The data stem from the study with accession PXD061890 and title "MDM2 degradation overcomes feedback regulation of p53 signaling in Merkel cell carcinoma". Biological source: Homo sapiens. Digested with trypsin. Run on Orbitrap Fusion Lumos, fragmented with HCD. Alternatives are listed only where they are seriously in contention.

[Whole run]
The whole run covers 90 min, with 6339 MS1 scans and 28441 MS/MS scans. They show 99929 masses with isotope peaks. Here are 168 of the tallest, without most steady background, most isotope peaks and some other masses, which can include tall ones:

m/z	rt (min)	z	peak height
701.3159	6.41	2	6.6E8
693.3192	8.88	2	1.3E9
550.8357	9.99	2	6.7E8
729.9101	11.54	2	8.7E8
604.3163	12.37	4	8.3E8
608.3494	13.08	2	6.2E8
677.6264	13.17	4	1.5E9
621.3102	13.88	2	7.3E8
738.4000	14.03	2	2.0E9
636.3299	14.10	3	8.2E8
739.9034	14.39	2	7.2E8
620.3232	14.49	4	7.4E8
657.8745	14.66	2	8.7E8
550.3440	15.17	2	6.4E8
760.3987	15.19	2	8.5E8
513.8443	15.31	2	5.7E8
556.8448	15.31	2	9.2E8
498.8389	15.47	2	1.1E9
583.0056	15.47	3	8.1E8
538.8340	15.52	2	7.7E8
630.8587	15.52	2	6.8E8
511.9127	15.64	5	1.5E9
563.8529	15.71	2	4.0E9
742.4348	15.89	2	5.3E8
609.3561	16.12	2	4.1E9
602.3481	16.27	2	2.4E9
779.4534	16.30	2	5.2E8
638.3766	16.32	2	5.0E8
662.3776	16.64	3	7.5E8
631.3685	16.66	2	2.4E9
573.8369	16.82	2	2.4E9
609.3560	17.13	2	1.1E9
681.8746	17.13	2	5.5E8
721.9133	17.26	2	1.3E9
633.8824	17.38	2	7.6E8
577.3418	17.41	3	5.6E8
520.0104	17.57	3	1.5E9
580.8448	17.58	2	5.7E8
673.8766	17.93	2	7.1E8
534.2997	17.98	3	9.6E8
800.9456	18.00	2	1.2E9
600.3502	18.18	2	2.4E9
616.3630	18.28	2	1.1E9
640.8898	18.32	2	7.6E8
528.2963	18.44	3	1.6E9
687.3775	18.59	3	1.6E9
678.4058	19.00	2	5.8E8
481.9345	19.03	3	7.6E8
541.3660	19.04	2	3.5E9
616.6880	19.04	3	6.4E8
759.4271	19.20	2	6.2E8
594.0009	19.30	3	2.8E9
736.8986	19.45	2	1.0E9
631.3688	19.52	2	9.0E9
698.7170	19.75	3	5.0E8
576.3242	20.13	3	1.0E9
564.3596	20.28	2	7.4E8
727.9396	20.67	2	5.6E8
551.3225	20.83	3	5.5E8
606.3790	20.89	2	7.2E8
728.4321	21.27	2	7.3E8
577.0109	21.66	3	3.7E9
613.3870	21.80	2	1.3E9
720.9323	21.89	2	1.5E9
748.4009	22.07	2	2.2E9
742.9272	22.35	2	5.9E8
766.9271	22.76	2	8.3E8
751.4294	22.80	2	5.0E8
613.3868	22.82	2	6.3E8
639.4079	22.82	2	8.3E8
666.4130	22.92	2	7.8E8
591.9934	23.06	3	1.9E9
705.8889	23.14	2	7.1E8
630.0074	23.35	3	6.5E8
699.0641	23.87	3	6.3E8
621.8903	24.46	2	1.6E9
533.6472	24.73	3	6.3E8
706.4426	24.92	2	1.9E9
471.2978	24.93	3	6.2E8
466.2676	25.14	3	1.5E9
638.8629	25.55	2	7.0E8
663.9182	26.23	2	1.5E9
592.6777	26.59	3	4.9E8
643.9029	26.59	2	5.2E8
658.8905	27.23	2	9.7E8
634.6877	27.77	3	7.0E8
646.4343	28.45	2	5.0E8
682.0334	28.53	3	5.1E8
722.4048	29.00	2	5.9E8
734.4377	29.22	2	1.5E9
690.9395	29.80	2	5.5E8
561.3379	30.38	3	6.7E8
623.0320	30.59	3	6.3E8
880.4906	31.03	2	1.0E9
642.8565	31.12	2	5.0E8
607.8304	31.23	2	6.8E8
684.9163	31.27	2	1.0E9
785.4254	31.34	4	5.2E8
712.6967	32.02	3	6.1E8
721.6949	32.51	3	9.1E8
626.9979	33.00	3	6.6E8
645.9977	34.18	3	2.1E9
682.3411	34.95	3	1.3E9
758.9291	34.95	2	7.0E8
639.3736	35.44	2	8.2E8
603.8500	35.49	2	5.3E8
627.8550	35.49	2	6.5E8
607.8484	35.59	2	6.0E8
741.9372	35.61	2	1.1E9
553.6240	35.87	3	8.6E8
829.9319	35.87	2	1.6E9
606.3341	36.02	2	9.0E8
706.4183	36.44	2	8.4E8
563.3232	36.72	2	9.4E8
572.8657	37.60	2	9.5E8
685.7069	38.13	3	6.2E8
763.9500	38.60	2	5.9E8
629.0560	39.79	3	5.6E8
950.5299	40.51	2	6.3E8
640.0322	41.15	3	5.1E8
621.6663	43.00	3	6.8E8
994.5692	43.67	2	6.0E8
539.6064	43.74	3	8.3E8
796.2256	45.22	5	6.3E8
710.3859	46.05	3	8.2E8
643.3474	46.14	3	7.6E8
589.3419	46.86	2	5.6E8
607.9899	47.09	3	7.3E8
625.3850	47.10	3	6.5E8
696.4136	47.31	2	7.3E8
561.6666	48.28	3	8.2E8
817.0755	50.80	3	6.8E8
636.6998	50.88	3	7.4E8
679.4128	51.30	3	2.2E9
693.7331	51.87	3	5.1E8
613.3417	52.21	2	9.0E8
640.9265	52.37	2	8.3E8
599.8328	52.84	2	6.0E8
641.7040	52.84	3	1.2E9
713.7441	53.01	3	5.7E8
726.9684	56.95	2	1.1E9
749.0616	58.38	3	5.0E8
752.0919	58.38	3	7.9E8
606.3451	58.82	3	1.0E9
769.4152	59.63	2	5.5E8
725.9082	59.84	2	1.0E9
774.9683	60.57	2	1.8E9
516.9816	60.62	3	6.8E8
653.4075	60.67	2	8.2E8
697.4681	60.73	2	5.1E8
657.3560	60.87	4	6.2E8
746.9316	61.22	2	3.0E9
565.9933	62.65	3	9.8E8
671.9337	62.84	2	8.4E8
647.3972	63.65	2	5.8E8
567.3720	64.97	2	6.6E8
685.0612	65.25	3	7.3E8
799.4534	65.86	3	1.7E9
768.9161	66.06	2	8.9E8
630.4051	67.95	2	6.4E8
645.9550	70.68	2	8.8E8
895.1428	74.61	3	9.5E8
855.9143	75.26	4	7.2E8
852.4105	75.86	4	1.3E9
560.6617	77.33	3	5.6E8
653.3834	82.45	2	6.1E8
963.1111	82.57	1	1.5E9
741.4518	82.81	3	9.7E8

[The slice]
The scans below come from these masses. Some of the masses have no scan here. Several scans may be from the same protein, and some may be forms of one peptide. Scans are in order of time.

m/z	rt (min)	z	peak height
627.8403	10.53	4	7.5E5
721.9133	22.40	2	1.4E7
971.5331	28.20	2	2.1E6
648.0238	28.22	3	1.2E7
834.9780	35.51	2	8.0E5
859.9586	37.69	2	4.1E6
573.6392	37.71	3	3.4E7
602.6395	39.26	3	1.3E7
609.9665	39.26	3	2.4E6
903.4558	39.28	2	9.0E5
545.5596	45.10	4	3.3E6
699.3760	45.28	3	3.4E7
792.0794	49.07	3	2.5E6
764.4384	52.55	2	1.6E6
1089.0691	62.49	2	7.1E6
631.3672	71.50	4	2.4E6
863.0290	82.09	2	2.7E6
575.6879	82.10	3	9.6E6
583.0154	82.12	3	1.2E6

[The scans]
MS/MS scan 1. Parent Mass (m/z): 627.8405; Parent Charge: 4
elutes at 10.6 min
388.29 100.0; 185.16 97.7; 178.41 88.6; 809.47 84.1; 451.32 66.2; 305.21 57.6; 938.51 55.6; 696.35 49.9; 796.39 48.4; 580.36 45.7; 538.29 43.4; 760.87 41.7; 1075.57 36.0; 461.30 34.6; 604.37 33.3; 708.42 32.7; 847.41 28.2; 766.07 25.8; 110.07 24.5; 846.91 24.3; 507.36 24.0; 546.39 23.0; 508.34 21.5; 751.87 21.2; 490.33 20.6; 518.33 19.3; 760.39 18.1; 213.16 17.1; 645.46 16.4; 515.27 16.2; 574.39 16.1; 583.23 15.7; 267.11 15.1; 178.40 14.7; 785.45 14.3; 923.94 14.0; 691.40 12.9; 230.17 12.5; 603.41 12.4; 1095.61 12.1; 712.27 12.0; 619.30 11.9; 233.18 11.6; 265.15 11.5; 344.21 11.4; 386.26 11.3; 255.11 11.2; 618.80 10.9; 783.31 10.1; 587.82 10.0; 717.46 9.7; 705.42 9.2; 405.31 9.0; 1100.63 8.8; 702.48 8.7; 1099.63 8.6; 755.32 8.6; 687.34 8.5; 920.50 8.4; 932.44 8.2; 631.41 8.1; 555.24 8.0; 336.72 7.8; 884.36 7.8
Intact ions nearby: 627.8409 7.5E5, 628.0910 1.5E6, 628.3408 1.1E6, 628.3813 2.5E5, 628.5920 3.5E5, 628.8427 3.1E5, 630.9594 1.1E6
Best match: VLK[TMTpro]GNTAEGC[Carbamidomethyl]VHETQEK[TMTpro]
Confidence in the match: secure, 99%
Matched peaks: {"185.16": "a2", "809.47": "y4", "451.32": "y1", "305.21": "whole tag", "938.51": "y5", "696.35": "y9 2+", "796.39": "y11 2+", "580.36": "y2", "538.29": "y6 2+", "760.87": "y10 2+", "1075.57": "y6", "604.37": "internal K[TMTpro]GN", "708.42": "y3", "847.41": "y12 2+ isotope", "766.07": "y15 3+", "110.07": "Imm-H", "846.91": "y12 2+", "546.39": "internal LK[TMTpro]", "751.87": "y10-H2O 2+", "490.33": "internal K[TMTpro]G", "213.16": "b2", "645.46": "b3", "267.11": "internal HE", "923.94": "y14-NH3 2+", "691.40": "y3-NH3", "603.41": "internal LK[TMTpro]G", "587.82": "y7 2+", "717.46": "internal LK[TMTpro]GN", "705.42": "internal K[TMTpro]GNT", "1100.63": "b8-NH3", "702.48": "b4", "687.34": "y9-H2O 2+", "920.50": "y5-H2O", "932.44": "y14 2+"}

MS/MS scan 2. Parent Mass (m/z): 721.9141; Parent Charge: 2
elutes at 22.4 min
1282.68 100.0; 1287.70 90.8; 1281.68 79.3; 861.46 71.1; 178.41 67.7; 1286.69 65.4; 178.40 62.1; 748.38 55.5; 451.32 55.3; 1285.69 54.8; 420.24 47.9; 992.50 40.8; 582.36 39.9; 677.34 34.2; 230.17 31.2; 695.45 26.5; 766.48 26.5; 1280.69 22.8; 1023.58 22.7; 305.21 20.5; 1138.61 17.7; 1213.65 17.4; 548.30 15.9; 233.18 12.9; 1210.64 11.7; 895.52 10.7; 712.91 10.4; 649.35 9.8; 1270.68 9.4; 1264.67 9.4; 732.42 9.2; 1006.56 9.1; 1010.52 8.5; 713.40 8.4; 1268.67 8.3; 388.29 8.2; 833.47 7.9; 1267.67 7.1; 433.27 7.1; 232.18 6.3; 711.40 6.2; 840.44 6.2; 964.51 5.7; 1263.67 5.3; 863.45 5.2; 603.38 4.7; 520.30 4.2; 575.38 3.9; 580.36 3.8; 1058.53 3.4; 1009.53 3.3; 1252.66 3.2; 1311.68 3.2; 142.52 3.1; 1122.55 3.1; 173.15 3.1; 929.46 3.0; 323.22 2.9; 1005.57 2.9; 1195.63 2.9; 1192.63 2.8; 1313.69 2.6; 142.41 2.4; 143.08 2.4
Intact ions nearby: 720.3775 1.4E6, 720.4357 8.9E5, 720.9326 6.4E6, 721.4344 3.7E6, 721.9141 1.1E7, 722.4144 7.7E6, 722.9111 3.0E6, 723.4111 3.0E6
Best match: [TMTpro]-DQEALMK[TMTpro]
Confidence in the match: secure, 99%
Matched peaks: {"861.46": "b5", "748.38": "b4", "451.32": "y1", "420.24": "b1", "992.50": "b6", "582.36": "y2", "677.34": "b3", "695.45": "y3", "766.48": "y4", "1023.58": "y6", "305.21": "whole tag", "548.30": "b2", "895.52": "y5", "712.91": "precursor-H2O 2+", "649.35": "a3", "1006.56": "y6-NH3", "713.40": "precursor-NH3 2+", "833.47": "a5", "964.51": "a6", "520.30": "a2", "1005.57": "y6-H2O"}

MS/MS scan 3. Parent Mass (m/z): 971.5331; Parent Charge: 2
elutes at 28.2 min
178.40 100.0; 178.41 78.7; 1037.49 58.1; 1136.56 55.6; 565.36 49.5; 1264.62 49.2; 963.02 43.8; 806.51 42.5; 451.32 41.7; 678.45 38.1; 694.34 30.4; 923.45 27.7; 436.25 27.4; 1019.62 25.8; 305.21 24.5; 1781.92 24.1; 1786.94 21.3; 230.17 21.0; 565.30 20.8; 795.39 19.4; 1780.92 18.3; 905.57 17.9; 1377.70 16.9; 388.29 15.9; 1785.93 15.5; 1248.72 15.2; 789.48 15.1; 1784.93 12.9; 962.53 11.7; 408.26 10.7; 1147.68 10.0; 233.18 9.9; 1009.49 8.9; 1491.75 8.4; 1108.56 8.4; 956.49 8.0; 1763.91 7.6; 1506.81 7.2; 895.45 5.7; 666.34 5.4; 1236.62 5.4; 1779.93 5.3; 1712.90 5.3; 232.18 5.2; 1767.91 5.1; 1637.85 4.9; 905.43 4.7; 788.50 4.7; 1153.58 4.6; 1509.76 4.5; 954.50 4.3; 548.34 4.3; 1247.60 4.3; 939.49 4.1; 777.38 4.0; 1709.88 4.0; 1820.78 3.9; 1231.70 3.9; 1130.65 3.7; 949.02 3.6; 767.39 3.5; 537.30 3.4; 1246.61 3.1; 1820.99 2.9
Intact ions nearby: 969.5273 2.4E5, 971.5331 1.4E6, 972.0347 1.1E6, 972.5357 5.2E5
Best match: [TMTpro]-MEETQNVQLNK[TMTpro]
Confidence in the match: secure, 99%
Matched peaks: {"1037.49": "b6", "1136.56": "b7", "565.36": "y2", "1264.62": "b8", "963.02": "precursor-NH3 2+", "806.51": "y4", "451.32": "y1", "678.45": "y3", "694.34": "b3", "923.45": "b5", "436.25": "b1", "1019.62": "y6", "305.21": "whole tag", "565.30": "b2", "795.39": "b4", "905.57": "y5", "1377.70": "b9", "1248.72": "y8", "789.48": "y4-NH3", "962.53": "precursor-H2O 2+", "408.26": "a1", "1147.68": "y7", "1009.49": "a6", "1491.75": "b10", "1108.56": "a7", "1506.81": "y10", "895.45": "a5", "666.34": "a3", "1236.62": "a8", "905.43": "b5-H2O", "788.50": "y4-H2O", "548.34": "y2-NH3", "1247.60": "b8-NH3", "777.38": "b4-H2O", "1231.70": "y8-NH3", "1130.65": "y7-NH3", "767.39": "a4", "537.30": "a2", "1246.61": "b8-H2O"}

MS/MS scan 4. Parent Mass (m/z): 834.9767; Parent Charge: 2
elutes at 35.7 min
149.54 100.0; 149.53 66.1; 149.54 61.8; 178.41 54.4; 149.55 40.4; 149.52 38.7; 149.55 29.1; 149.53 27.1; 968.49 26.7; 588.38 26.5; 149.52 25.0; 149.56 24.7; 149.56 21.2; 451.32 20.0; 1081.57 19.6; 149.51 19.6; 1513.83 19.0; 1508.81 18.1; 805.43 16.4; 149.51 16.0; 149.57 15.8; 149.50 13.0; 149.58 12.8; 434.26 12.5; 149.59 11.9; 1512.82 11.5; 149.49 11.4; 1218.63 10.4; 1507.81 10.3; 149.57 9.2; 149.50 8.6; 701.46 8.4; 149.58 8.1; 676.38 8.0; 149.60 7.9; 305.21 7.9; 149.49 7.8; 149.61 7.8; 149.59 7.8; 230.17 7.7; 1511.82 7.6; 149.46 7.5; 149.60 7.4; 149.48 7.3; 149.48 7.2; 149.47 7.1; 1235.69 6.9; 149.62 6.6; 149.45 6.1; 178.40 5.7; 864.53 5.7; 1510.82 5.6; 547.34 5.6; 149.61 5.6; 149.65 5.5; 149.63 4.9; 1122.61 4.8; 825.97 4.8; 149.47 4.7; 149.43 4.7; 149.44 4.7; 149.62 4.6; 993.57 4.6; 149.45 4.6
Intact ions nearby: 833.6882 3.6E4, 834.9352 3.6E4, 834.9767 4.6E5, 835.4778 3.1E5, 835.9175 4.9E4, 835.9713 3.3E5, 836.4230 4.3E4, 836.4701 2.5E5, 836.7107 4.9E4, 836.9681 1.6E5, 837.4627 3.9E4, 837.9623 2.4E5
Best match: [TMTpro]-EIEEYIHK[TMTpro]
Confidence in the match: secure, 99%
Matched peaks: {"968.49": "b5", "588.38": "y2", "451.32": "y1", "1081.57": "b6", "805.43": "b4", "434.26": "b1", "1218.63": "b7", "701.46": "y3", "676.38": "b3", "305.21": "whole tag", "1235.69": "y7", "864.53": "y4", "547.34": "b2", "1122.61": "y6", "825.97": "precursor-H2O 2+", "993.57": "y5"}

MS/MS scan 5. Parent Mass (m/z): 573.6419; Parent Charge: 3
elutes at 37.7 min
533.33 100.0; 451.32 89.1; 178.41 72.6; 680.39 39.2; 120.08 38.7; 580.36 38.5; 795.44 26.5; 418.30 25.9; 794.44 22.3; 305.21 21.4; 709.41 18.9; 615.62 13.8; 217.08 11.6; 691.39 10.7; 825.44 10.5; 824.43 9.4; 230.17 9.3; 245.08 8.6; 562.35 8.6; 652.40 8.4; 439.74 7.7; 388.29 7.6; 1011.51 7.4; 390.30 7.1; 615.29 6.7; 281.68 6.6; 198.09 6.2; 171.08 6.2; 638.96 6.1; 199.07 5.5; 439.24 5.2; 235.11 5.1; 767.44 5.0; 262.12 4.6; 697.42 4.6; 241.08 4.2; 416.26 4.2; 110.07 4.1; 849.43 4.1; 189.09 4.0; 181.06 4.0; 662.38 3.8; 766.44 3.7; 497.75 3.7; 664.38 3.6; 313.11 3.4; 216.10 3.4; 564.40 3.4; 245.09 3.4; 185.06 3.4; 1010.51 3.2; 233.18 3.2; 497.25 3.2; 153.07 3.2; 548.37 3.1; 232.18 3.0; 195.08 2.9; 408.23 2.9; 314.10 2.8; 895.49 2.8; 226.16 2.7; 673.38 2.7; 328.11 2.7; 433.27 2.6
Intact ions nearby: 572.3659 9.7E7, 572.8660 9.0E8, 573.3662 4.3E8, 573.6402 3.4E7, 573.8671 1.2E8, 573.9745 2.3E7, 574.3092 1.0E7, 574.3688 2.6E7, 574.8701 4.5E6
Best match: [TMTpro]-LDFNTDEEK[TMTpro]
Confidence in the match: secure, 99%
Matched peaks: {"533.33": "b2", "451.32": "y1", "680.39": "b3", "120.08": "Imm-F", "580.36": "y2", "418.30": "b1", "794.44": "b4", "305.21": "whole tag", "709.41": "y3", "217.08": "internal TD", "691.39": "y3-H2O", "824.43": "y4", "245.08": "internal DE", "562.35": "y2-H2O", "652.40": "a3", "390.30": "a1", "281.68": "y2-H2O 2+", "198.09": "internal NT-H2O", "199.07": "internal TD-H2O", "262.12": "internal FN", "189.09": "internal TD-CO", "662.38": "b3-H2O", "766.44": "a4", "216.10": "internal NT", "1010.51": "b6", "895.49": "b5", "226.16": "y1 2+"}

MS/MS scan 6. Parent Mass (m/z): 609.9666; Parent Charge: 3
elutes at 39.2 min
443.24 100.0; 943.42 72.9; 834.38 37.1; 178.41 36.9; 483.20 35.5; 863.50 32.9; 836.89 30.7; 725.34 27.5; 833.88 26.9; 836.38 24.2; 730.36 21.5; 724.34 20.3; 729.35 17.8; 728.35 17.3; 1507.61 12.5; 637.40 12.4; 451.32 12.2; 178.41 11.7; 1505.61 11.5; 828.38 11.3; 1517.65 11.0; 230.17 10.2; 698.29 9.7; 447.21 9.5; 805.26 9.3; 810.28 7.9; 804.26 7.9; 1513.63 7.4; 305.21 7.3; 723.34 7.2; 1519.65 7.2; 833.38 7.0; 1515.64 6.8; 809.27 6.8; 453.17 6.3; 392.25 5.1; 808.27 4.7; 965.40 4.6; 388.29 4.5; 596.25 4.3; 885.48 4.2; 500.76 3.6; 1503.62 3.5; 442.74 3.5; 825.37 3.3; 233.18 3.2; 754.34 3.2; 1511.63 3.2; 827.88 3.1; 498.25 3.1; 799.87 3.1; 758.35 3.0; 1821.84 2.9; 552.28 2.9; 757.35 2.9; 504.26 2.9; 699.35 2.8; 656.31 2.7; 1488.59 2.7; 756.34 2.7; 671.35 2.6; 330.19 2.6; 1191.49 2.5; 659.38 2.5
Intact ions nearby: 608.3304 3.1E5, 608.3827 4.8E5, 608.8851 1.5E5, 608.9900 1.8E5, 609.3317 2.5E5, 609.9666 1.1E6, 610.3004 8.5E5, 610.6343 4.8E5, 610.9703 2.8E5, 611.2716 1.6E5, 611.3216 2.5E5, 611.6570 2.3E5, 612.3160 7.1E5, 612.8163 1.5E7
Best match: [TMTpro]-SC[Carbamidomethyl]FEDPEWK[TMTpro] with a sodium ion in place of a proton (+21.982 Da) (unlocalised)
Confidence in the match: probable, 90%
Matched peaks: {"443.24": "y4 2+", "943.42": "b5", "637.40": "y2", "451.32": "y1", "828.38": "b4", "305.21": "whole tag", "392.25": "b1", "885.48": "y4", "500.76": "y5 2+", "552.28": "b2", "699.35": "b3", "671.35": "a3", "1191.49": "b7"}

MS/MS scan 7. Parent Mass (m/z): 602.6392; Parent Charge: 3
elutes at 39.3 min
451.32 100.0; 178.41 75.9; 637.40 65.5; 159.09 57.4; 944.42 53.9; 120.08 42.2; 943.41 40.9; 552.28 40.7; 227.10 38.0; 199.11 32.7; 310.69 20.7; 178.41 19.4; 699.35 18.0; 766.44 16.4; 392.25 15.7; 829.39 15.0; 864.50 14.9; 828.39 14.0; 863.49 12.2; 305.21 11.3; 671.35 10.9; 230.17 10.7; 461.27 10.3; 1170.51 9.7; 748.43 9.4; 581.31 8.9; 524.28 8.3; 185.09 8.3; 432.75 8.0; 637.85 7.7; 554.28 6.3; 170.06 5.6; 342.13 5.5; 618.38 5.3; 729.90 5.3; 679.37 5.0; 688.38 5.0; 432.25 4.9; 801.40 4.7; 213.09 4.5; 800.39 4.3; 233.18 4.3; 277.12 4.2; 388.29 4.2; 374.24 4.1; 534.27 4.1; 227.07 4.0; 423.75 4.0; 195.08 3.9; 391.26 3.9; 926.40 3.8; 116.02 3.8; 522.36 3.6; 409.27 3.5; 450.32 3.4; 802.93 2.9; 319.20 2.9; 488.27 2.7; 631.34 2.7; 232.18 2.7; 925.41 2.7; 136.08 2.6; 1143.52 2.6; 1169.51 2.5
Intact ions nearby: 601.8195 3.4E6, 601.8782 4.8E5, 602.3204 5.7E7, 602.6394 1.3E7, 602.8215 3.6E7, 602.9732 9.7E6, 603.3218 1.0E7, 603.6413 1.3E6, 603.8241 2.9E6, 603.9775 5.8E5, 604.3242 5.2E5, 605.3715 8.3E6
Compared with scan 6, this peptide measures about 21.98 Da lighter. Recurring here: that scan's b1, b2, b3, b4, b5, y1 and y2. Shifted by that mass, divided by the ion's charge: scan 6's b7 to 1169.51, y4 to 863.49, y4 2+ to 432.25.
Best match: [TMTpro]-SC[Carbamidomethyl]FEDPEWK[TMTpro]
Confidence in the match: secure, 99%
Matched peaks: {"451.32": "y1", "637.40": "y2", "159.09": "Imm-W", "120.08": "Imm-F", "943.41": "b5", "552.28": "b2", "227.10": "internal PE", "199.11": "internal PE-CO", "310.69": "y2-NH3 2+", "699.35": "b3", "766.44": "y3", "392.25": "b1", "828.39": "b4", "863.49": "y4", "305.21": "whole tag", "671.35": "a3", "748.43": "y3-H2O", "524.28": "a2", "185.09": "internal DP-CO", "342.13": "internal EDP", "432.25": "y4 2+", "213.09": "internal DP", "800.39": "a4", "277.12": "internal FE", "534.27": "b2-H2O", "319.20": "y2 2+", "925.41": "b5-H2O", "1169.51": "b7"}

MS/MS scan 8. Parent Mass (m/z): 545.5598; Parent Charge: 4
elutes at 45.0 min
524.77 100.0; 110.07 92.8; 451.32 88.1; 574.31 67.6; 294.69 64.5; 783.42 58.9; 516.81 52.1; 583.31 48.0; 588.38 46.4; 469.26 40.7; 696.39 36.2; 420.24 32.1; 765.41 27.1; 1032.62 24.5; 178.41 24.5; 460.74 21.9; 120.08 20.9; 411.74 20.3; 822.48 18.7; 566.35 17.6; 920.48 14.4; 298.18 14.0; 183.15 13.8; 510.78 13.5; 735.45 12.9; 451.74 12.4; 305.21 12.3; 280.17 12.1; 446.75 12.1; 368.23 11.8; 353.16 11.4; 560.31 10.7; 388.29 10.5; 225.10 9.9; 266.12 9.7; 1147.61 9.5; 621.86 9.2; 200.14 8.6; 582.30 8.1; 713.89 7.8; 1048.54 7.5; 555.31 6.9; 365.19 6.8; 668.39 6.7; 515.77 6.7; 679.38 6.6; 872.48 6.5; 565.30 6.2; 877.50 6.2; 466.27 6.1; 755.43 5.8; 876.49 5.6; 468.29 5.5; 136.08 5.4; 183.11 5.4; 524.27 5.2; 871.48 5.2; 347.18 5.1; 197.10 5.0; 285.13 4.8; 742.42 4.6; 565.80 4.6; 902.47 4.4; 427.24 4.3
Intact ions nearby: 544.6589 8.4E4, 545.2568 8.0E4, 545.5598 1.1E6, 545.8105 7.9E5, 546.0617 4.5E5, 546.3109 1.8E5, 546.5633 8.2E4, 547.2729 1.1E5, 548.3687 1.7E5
Best match: [TMTpro]-DYLSHQVPISFHK[TMTpro]
Confidence in the match: secure, 99%
Matched peaks: {"524.77": "b6 2+", "110.07": "Imm-H", "451.32": "y1", "574.31": "b7 2+", "294.69": "y2 2+", "783.42": "b4", "516.81": "y6 2+", "583.31": "b2", "588.38": "y2", "696.39": "b3", "420.24": "b1", "765.41": "b4-H2O", "1032.62": "y6", "460.74": "b5 2+", "120.08": "Imm-F", "411.74": "y4 2+", "822.48": "y4", "566.35": "y7 2+", "920.48": "b5", "298.18": "internal PIS", "735.45": "y3", "451.74": "b5-H2O 2+", "305.21": "whole tag", "280.17": "internal PIS-H2O", "368.23": "y3 2+", "353.16": "internal SHQ", "225.10": "internal SH", "266.12": "internal HQ", "1147.61": "b7", "621.86": "y8-NH3 2+", "582.30": "internal PISFH", "713.89": "b10-H2O 2+", "1048.54": "b6", "555.31": "a2", "365.19": "internal HQV", "668.39": "a3", "515.77": "b6-H2O 2+", "679.38": "b9 2+", "466.27": "y9 3+", "755.43": "a4", "468.29": "y5 2+", "136.08": "Imm-Y", "197.10": "internal SH-CO", "285.13": "internal FH", "742.42": "y10 2+", "565.80": "b7-NH3 2+", "902.47": "b5-H2O"}

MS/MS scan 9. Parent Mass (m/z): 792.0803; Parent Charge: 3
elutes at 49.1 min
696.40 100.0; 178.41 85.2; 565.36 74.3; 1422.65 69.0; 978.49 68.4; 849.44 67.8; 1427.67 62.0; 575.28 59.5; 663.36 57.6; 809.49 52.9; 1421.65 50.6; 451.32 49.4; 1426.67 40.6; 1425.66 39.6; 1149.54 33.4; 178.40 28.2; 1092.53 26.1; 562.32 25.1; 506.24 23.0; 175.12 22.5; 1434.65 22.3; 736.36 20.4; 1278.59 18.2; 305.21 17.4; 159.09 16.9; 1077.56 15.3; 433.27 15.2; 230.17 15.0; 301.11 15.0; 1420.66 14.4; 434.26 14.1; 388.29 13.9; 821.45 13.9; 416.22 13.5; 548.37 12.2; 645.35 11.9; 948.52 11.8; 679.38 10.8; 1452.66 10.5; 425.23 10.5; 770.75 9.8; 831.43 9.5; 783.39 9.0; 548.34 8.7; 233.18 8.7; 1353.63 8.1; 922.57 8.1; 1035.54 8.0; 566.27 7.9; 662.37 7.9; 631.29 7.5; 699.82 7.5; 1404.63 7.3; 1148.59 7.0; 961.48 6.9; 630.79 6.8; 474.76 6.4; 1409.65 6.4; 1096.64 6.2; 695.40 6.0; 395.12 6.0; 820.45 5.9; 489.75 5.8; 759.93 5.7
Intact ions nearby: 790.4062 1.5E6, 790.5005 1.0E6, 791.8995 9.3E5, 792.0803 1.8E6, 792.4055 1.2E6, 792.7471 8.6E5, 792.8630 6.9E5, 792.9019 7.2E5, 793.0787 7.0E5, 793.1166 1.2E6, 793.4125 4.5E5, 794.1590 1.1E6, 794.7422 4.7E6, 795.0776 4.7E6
Best match: [TMTpro]-QETWENGESSLIMNK[TMTpro]
Confidence in the match: secure, 99%
Matched peaks: {"696.40": "y3", "565.36": "y2", "978.49": "b5", "849.44": "b4", "663.36": "b3", "809.49": "y4", "451.32": "y1", "1149.54": "b7", "1092.53": "b6", "562.32": "b2", "1434.65": "b10-H2O", "1278.59": "b8", "305.21": "whole tag", "159.09": "Imm-W", "433.27": "b1", "301.11": "internal ENG", "821.45": "a4", "645.35": "b3-H2O", "679.38": "y3-NH3", "1452.66": "b10", "831.43": "b4-H2O", "548.34": "y2-NH3", "922.57": "y5", "1096.64": "y7"}

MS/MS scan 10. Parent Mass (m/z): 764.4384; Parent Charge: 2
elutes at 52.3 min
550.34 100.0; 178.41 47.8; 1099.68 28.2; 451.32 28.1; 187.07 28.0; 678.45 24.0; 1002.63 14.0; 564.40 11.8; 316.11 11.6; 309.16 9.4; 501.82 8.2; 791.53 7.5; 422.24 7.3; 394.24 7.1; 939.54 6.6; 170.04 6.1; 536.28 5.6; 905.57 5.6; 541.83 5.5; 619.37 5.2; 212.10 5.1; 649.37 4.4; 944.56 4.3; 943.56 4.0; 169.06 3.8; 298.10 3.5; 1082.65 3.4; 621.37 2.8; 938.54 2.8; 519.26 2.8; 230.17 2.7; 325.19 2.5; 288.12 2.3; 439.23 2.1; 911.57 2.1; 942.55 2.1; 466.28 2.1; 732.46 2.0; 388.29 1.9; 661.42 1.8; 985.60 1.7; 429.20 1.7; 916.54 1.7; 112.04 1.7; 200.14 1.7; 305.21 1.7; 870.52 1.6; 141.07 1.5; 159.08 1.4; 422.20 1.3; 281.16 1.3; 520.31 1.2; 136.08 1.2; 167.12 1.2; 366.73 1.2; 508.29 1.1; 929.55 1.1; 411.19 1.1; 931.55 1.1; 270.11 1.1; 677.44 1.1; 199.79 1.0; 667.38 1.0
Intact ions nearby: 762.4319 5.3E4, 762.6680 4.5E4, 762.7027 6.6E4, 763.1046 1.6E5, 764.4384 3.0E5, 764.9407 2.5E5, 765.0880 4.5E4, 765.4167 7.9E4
Best match: [Acetyl]-SGELPPNINIK[TMTpro]
Confidence in the match: secure, 99%
Matched peaks: {"550.34": "y7 2+", "1099.68": "y7", "451.32": "y1", "187.07": "b2", "678.45": "y3", "1002.63": "y6", "564.40": "y2", "316.11": "b3", "309.16": "internal PPN", "501.82": "y6 2+", "791.53": "y4", "422.24": "internal LPPN", "536.28": "internal PPNIN", "905.57": "y5", "541.83": "y7-NH3 2+", "212.10": "internal PN", "649.37": "internal PPNINI", "169.06": "b2-H2O", "298.10": "b3-H2O", "1082.65": "y7-NH3", "325.19": "internal PNI", "288.12": "a3", "439.23": "internal PNIN", "661.42": "y3-NH3", "985.60": "y6-NH3", "429.20": "b4", "305.21": "whole tag", "159.08": "a2", "411.19": "b4-H2O"}

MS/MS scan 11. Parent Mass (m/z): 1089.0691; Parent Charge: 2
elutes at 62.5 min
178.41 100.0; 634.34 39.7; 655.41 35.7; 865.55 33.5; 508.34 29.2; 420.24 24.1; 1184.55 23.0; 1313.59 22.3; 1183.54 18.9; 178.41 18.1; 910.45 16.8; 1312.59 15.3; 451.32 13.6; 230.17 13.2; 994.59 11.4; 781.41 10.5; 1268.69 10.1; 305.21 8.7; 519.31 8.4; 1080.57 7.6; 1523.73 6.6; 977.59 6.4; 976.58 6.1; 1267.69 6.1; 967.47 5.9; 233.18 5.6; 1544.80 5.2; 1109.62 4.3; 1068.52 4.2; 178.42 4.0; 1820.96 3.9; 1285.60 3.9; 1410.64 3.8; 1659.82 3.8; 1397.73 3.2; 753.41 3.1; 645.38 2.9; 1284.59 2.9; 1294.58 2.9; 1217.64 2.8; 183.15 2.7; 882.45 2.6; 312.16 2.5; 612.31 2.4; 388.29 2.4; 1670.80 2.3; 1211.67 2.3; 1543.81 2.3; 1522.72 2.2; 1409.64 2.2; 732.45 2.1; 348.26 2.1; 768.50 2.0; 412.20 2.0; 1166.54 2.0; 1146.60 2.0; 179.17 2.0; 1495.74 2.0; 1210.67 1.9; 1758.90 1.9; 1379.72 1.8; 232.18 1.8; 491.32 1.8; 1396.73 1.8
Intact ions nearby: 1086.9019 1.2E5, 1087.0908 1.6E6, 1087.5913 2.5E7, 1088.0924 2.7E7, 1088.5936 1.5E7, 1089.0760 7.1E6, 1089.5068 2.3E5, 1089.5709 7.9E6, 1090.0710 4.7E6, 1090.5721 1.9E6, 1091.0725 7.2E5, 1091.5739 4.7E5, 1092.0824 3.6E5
Best match: [TMTpro]-DVDFEGTDEPIFGK[TMTpro]
Confidence in the match: secure, 99%
Matched peaks: {"634.34": "b3", "655.41": "y3", "865.55": "y5", "508.34": "y2", "420.24": "b1", "1184.55": "b8 isotope", "1313.59": "b9 isotope", "1183.54": "b8", "910.45": "b5", "1312.59": "b9", "451.32": "y1", "994.59": "y6", "781.41": "b4", "305.21": "whole tag", "519.31": "b2", "977.59": "y6-H2O isotope", "976.58": "y6-H2O", "1267.69": "y9", "967.47": "b6", "1109.62": "y7", "1068.52": "b7", "1285.60": "a9 isotope", "753.41": "a4", "1284.59": "a9", "1294.58": "b9-H2O", "882.45": "a5", "1211.67": "y8 isotope", "1543.81": "y11", "1522.72": "b11", "1409.64": "b10", "768.50": "y4", "1210.67": "y8", "491.32": "a2", "1396.73": "y10"}

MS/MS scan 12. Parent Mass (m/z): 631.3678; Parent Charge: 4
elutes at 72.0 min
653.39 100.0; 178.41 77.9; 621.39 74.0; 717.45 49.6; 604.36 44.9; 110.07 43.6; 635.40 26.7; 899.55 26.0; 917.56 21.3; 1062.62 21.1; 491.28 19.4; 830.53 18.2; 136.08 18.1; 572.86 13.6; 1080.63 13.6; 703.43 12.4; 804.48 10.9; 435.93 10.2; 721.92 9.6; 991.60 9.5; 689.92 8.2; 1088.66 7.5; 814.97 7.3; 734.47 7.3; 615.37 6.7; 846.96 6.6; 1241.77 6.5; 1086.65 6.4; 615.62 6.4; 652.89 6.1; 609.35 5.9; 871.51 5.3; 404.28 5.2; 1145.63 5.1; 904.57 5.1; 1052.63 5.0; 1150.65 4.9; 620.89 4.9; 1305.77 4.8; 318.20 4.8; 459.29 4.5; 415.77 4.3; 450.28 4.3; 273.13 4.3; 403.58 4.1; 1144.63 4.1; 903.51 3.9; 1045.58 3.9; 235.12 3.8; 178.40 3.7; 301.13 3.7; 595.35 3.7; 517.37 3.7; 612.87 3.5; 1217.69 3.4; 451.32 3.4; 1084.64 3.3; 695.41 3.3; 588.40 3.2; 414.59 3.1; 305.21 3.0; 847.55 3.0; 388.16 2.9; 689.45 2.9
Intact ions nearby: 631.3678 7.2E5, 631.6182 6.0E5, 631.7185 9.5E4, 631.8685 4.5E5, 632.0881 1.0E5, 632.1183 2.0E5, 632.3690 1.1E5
Best match: [TMTpro]-ADLILSYHPPIFRPM[Oxidation]K[TMTpro]
Confidence in the match: secure, 99%
Matched peaks: {"653.39": "y8 2+", "621.39": "y8-CH4SO 2+", "717.45": "b4", "604.36": "b3", "110.07": "Imm-H", "899.55": "b6-H2O", "917.56": "b6", "1062.62": "b7-H2O", "491.28": "b2", "830.53": "b5", "136.08": "Imm-Y", "1080.63": "b7", "435.93": "y8 3+", "721.92": "y9 2+", "689.92": "y9-CH4SO 2+", "814.97": "y11-CH4SO 2+", "615.37": "precursor-CH4SO 4+", "846.96": "y11 2+", "1241.77": "y8-CH4SO", "615.62": "precursor-CH4SO 4+ isotope", "609.35": "b8 2+", "871.51": "y12-CH4SO 2+", "1052.63": "a7", "1305.77": "y8", "273.13": "internal YH-CO", "403.58": "y7 3+", "903.51": "y12 2+", "235.12": "internal HP", "301.13": "internal YH", "1217.69": "b8", "451.32": "y1", "695.41": "y3", "305.21": "whole tag", "388.16": "internal SYH", "689.45": "a4"}

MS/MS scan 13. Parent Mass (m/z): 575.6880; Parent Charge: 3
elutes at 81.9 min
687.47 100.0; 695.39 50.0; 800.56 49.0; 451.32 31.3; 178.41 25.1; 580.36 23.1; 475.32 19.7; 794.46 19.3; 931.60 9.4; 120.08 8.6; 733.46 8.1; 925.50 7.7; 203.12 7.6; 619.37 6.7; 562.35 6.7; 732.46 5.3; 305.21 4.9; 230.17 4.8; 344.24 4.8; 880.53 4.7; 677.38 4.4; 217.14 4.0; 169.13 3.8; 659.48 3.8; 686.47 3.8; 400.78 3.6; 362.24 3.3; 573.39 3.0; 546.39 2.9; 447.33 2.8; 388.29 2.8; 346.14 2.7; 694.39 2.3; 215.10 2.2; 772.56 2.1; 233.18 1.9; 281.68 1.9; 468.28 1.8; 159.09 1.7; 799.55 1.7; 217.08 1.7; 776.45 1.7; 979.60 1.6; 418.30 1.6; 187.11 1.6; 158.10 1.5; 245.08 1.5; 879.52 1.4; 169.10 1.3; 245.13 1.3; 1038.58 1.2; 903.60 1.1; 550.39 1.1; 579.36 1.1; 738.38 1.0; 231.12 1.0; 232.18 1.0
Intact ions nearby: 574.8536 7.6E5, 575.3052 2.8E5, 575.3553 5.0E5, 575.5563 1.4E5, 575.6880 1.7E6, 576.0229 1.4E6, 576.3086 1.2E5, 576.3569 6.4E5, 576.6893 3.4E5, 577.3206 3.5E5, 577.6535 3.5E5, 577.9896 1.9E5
Best match: [TMTpro]-GIVILMVDEK[TMTpro]
Confidence in the match: secure, 99%
Matched peaks: {"687.47": "b4", "695.39": "y3", "800.56": "b5", "451.32": "y1", "580.36": "y2", "475.32": "b2", "794.46": "y4", "931.60": "b6", "925.50": "y5", "203.12": "internal MV-CO", "562.35": "y2-H2O", "305.21": "whole tag", "677.38": "y3-H2O", "217.14": "internal LM-CO", "659.48": "a4", "362.24": "b1", "546.39": "a3", "447.33": "a2", "346.14": "internal MVD", "215.10": "internal VD", "772.56": "a5", "281.68": "y2-H2O 2+", "217.08": "internal DE-CO", "776.45": "y4-H2O", "187.11": "internal VD-CO", "245.08": "internal DE", "245.13": "internal LM", "1038.58": "y6", "903.60": "a6", "231.12": "internal MV"}

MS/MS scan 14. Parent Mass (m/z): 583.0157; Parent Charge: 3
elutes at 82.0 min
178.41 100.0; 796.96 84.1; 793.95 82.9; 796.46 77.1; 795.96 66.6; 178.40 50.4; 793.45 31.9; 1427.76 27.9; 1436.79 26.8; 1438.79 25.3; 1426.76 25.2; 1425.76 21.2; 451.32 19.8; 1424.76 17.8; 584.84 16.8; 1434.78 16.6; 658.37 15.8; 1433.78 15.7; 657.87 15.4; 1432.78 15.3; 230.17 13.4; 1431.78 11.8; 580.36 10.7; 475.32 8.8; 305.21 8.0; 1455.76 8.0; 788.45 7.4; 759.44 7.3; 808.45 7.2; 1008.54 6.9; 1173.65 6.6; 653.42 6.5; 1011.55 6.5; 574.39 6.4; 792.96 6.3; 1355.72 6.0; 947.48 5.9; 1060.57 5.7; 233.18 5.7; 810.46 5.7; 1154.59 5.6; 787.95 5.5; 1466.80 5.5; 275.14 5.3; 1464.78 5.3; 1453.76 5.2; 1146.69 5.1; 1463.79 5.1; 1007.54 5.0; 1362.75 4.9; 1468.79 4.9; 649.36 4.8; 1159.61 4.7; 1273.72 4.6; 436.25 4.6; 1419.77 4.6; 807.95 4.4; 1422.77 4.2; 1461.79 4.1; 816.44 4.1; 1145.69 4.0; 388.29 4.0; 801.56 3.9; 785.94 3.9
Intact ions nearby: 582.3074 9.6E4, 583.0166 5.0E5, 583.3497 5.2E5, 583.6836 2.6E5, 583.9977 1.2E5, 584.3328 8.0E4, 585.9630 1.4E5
Best match: [TMTpro]-GIVILMVDEK[TMTpro] with a sodium ion in place of a proton (+21.982 Da) (unlocalised)
Confidence in the match: uncertain, 40%
Matched peaks: {"451.32": "y1", "475.32": "b2", "305.21": "whole tag", "1173.65": "y7", "574.39": "b3", "947.48": "y5", "1060.57": "y6", "1146.69": "b8 isotope", "816.44": "y4", "1145.69": "b8"}

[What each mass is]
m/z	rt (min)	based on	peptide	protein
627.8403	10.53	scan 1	VLK[TMTpro]GNTAEGC[Carbamidomethyl]VHETQEK[TMTpro]	MYBBP1A
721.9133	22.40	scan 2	[TMTpro]-DQEALMK[TMTpro]	MYBBP1A
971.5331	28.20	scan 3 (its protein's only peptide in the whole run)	[TMTpro]-MEETQNVQLNK[TMTpro]	VPS37B (rests on one peptide)
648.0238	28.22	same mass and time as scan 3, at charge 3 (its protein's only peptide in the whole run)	[TMTpro]-MEETQNVQLNK[TMTpro]	VPS37B (rests on one peptide)
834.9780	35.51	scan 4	[TMTpro]-EIEEYIHK[TMTpro]	MTREX
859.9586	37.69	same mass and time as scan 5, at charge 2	[TMTpro]-LDFNTDEEK[TMTpro]	MTREX
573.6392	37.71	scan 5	[TMTpro]-LDFNTDEEK[TMTpro]	MTREX
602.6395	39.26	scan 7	[TMTpro]-SC[Carbamidomethyl]FEDPEWK[TMTpro]	MYBBP1A
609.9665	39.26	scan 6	[TMTpro]-SC[Carbamidomethyl]FEDPEWK[TMTpro] plus a sodium ion in place of a proton (+21.982 Da), site not determined	MYBBP1A
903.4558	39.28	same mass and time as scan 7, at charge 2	[TMTpro]-SC[Carbamidomethyl]FEDPEWK[TMTpro]	MYBBP1A
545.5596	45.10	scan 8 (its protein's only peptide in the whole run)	[TMTpro]-DYLSHQVPISFHK[TMTpro]	B3GLCT (rests on one peptide)
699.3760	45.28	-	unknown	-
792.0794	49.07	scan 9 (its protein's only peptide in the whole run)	[TMTpro]-QETWENGESSLIMNK[TMTpro]	ZBTB10 (rests on one peptide)
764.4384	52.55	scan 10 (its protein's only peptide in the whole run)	[Acetyl]-SGELPPNINIK[TMTpro]	SFXN1 (rests on one peptide)
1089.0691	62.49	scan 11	[TMTpro]-DVDFEGTDEPIFGK[TMTpro]	MTREX
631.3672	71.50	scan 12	[TMTpro]-ADLILSYHPPIFRPM[Oxidation]K[TMTpro]	NIF3L1
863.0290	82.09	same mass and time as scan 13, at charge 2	[TMTpro]-GIVILMVDEK[TMTpro]	MTREX
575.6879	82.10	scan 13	[TMTpro]-GIVILMVDEK[TMTpro]	MTREX
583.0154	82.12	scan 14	[TMTpro]-GIVILMVDEK[TMTpro] and a sodium ion in place of a proton (+21.982 Da), position not fixed by the fragments (only a guess)	MTREX, if the peptide is right

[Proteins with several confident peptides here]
- Scans 1, 2, 6 and 7: 3 peptides of Myb-binding protein 1A (MYBBP1A, Q9BQG0). These scans cover residues 152-158, 933-949 and 1045-1053 of its 1328 residues.
- Scans 4, 5, 11 and 13: 4 peptides of Exosome RNA helicase MTR4 (MTREX, P42285). These scans cover residues 65-78, 409-417, 533-542 and 639-646 of its 1042 residues. Scan 14 may belong here too.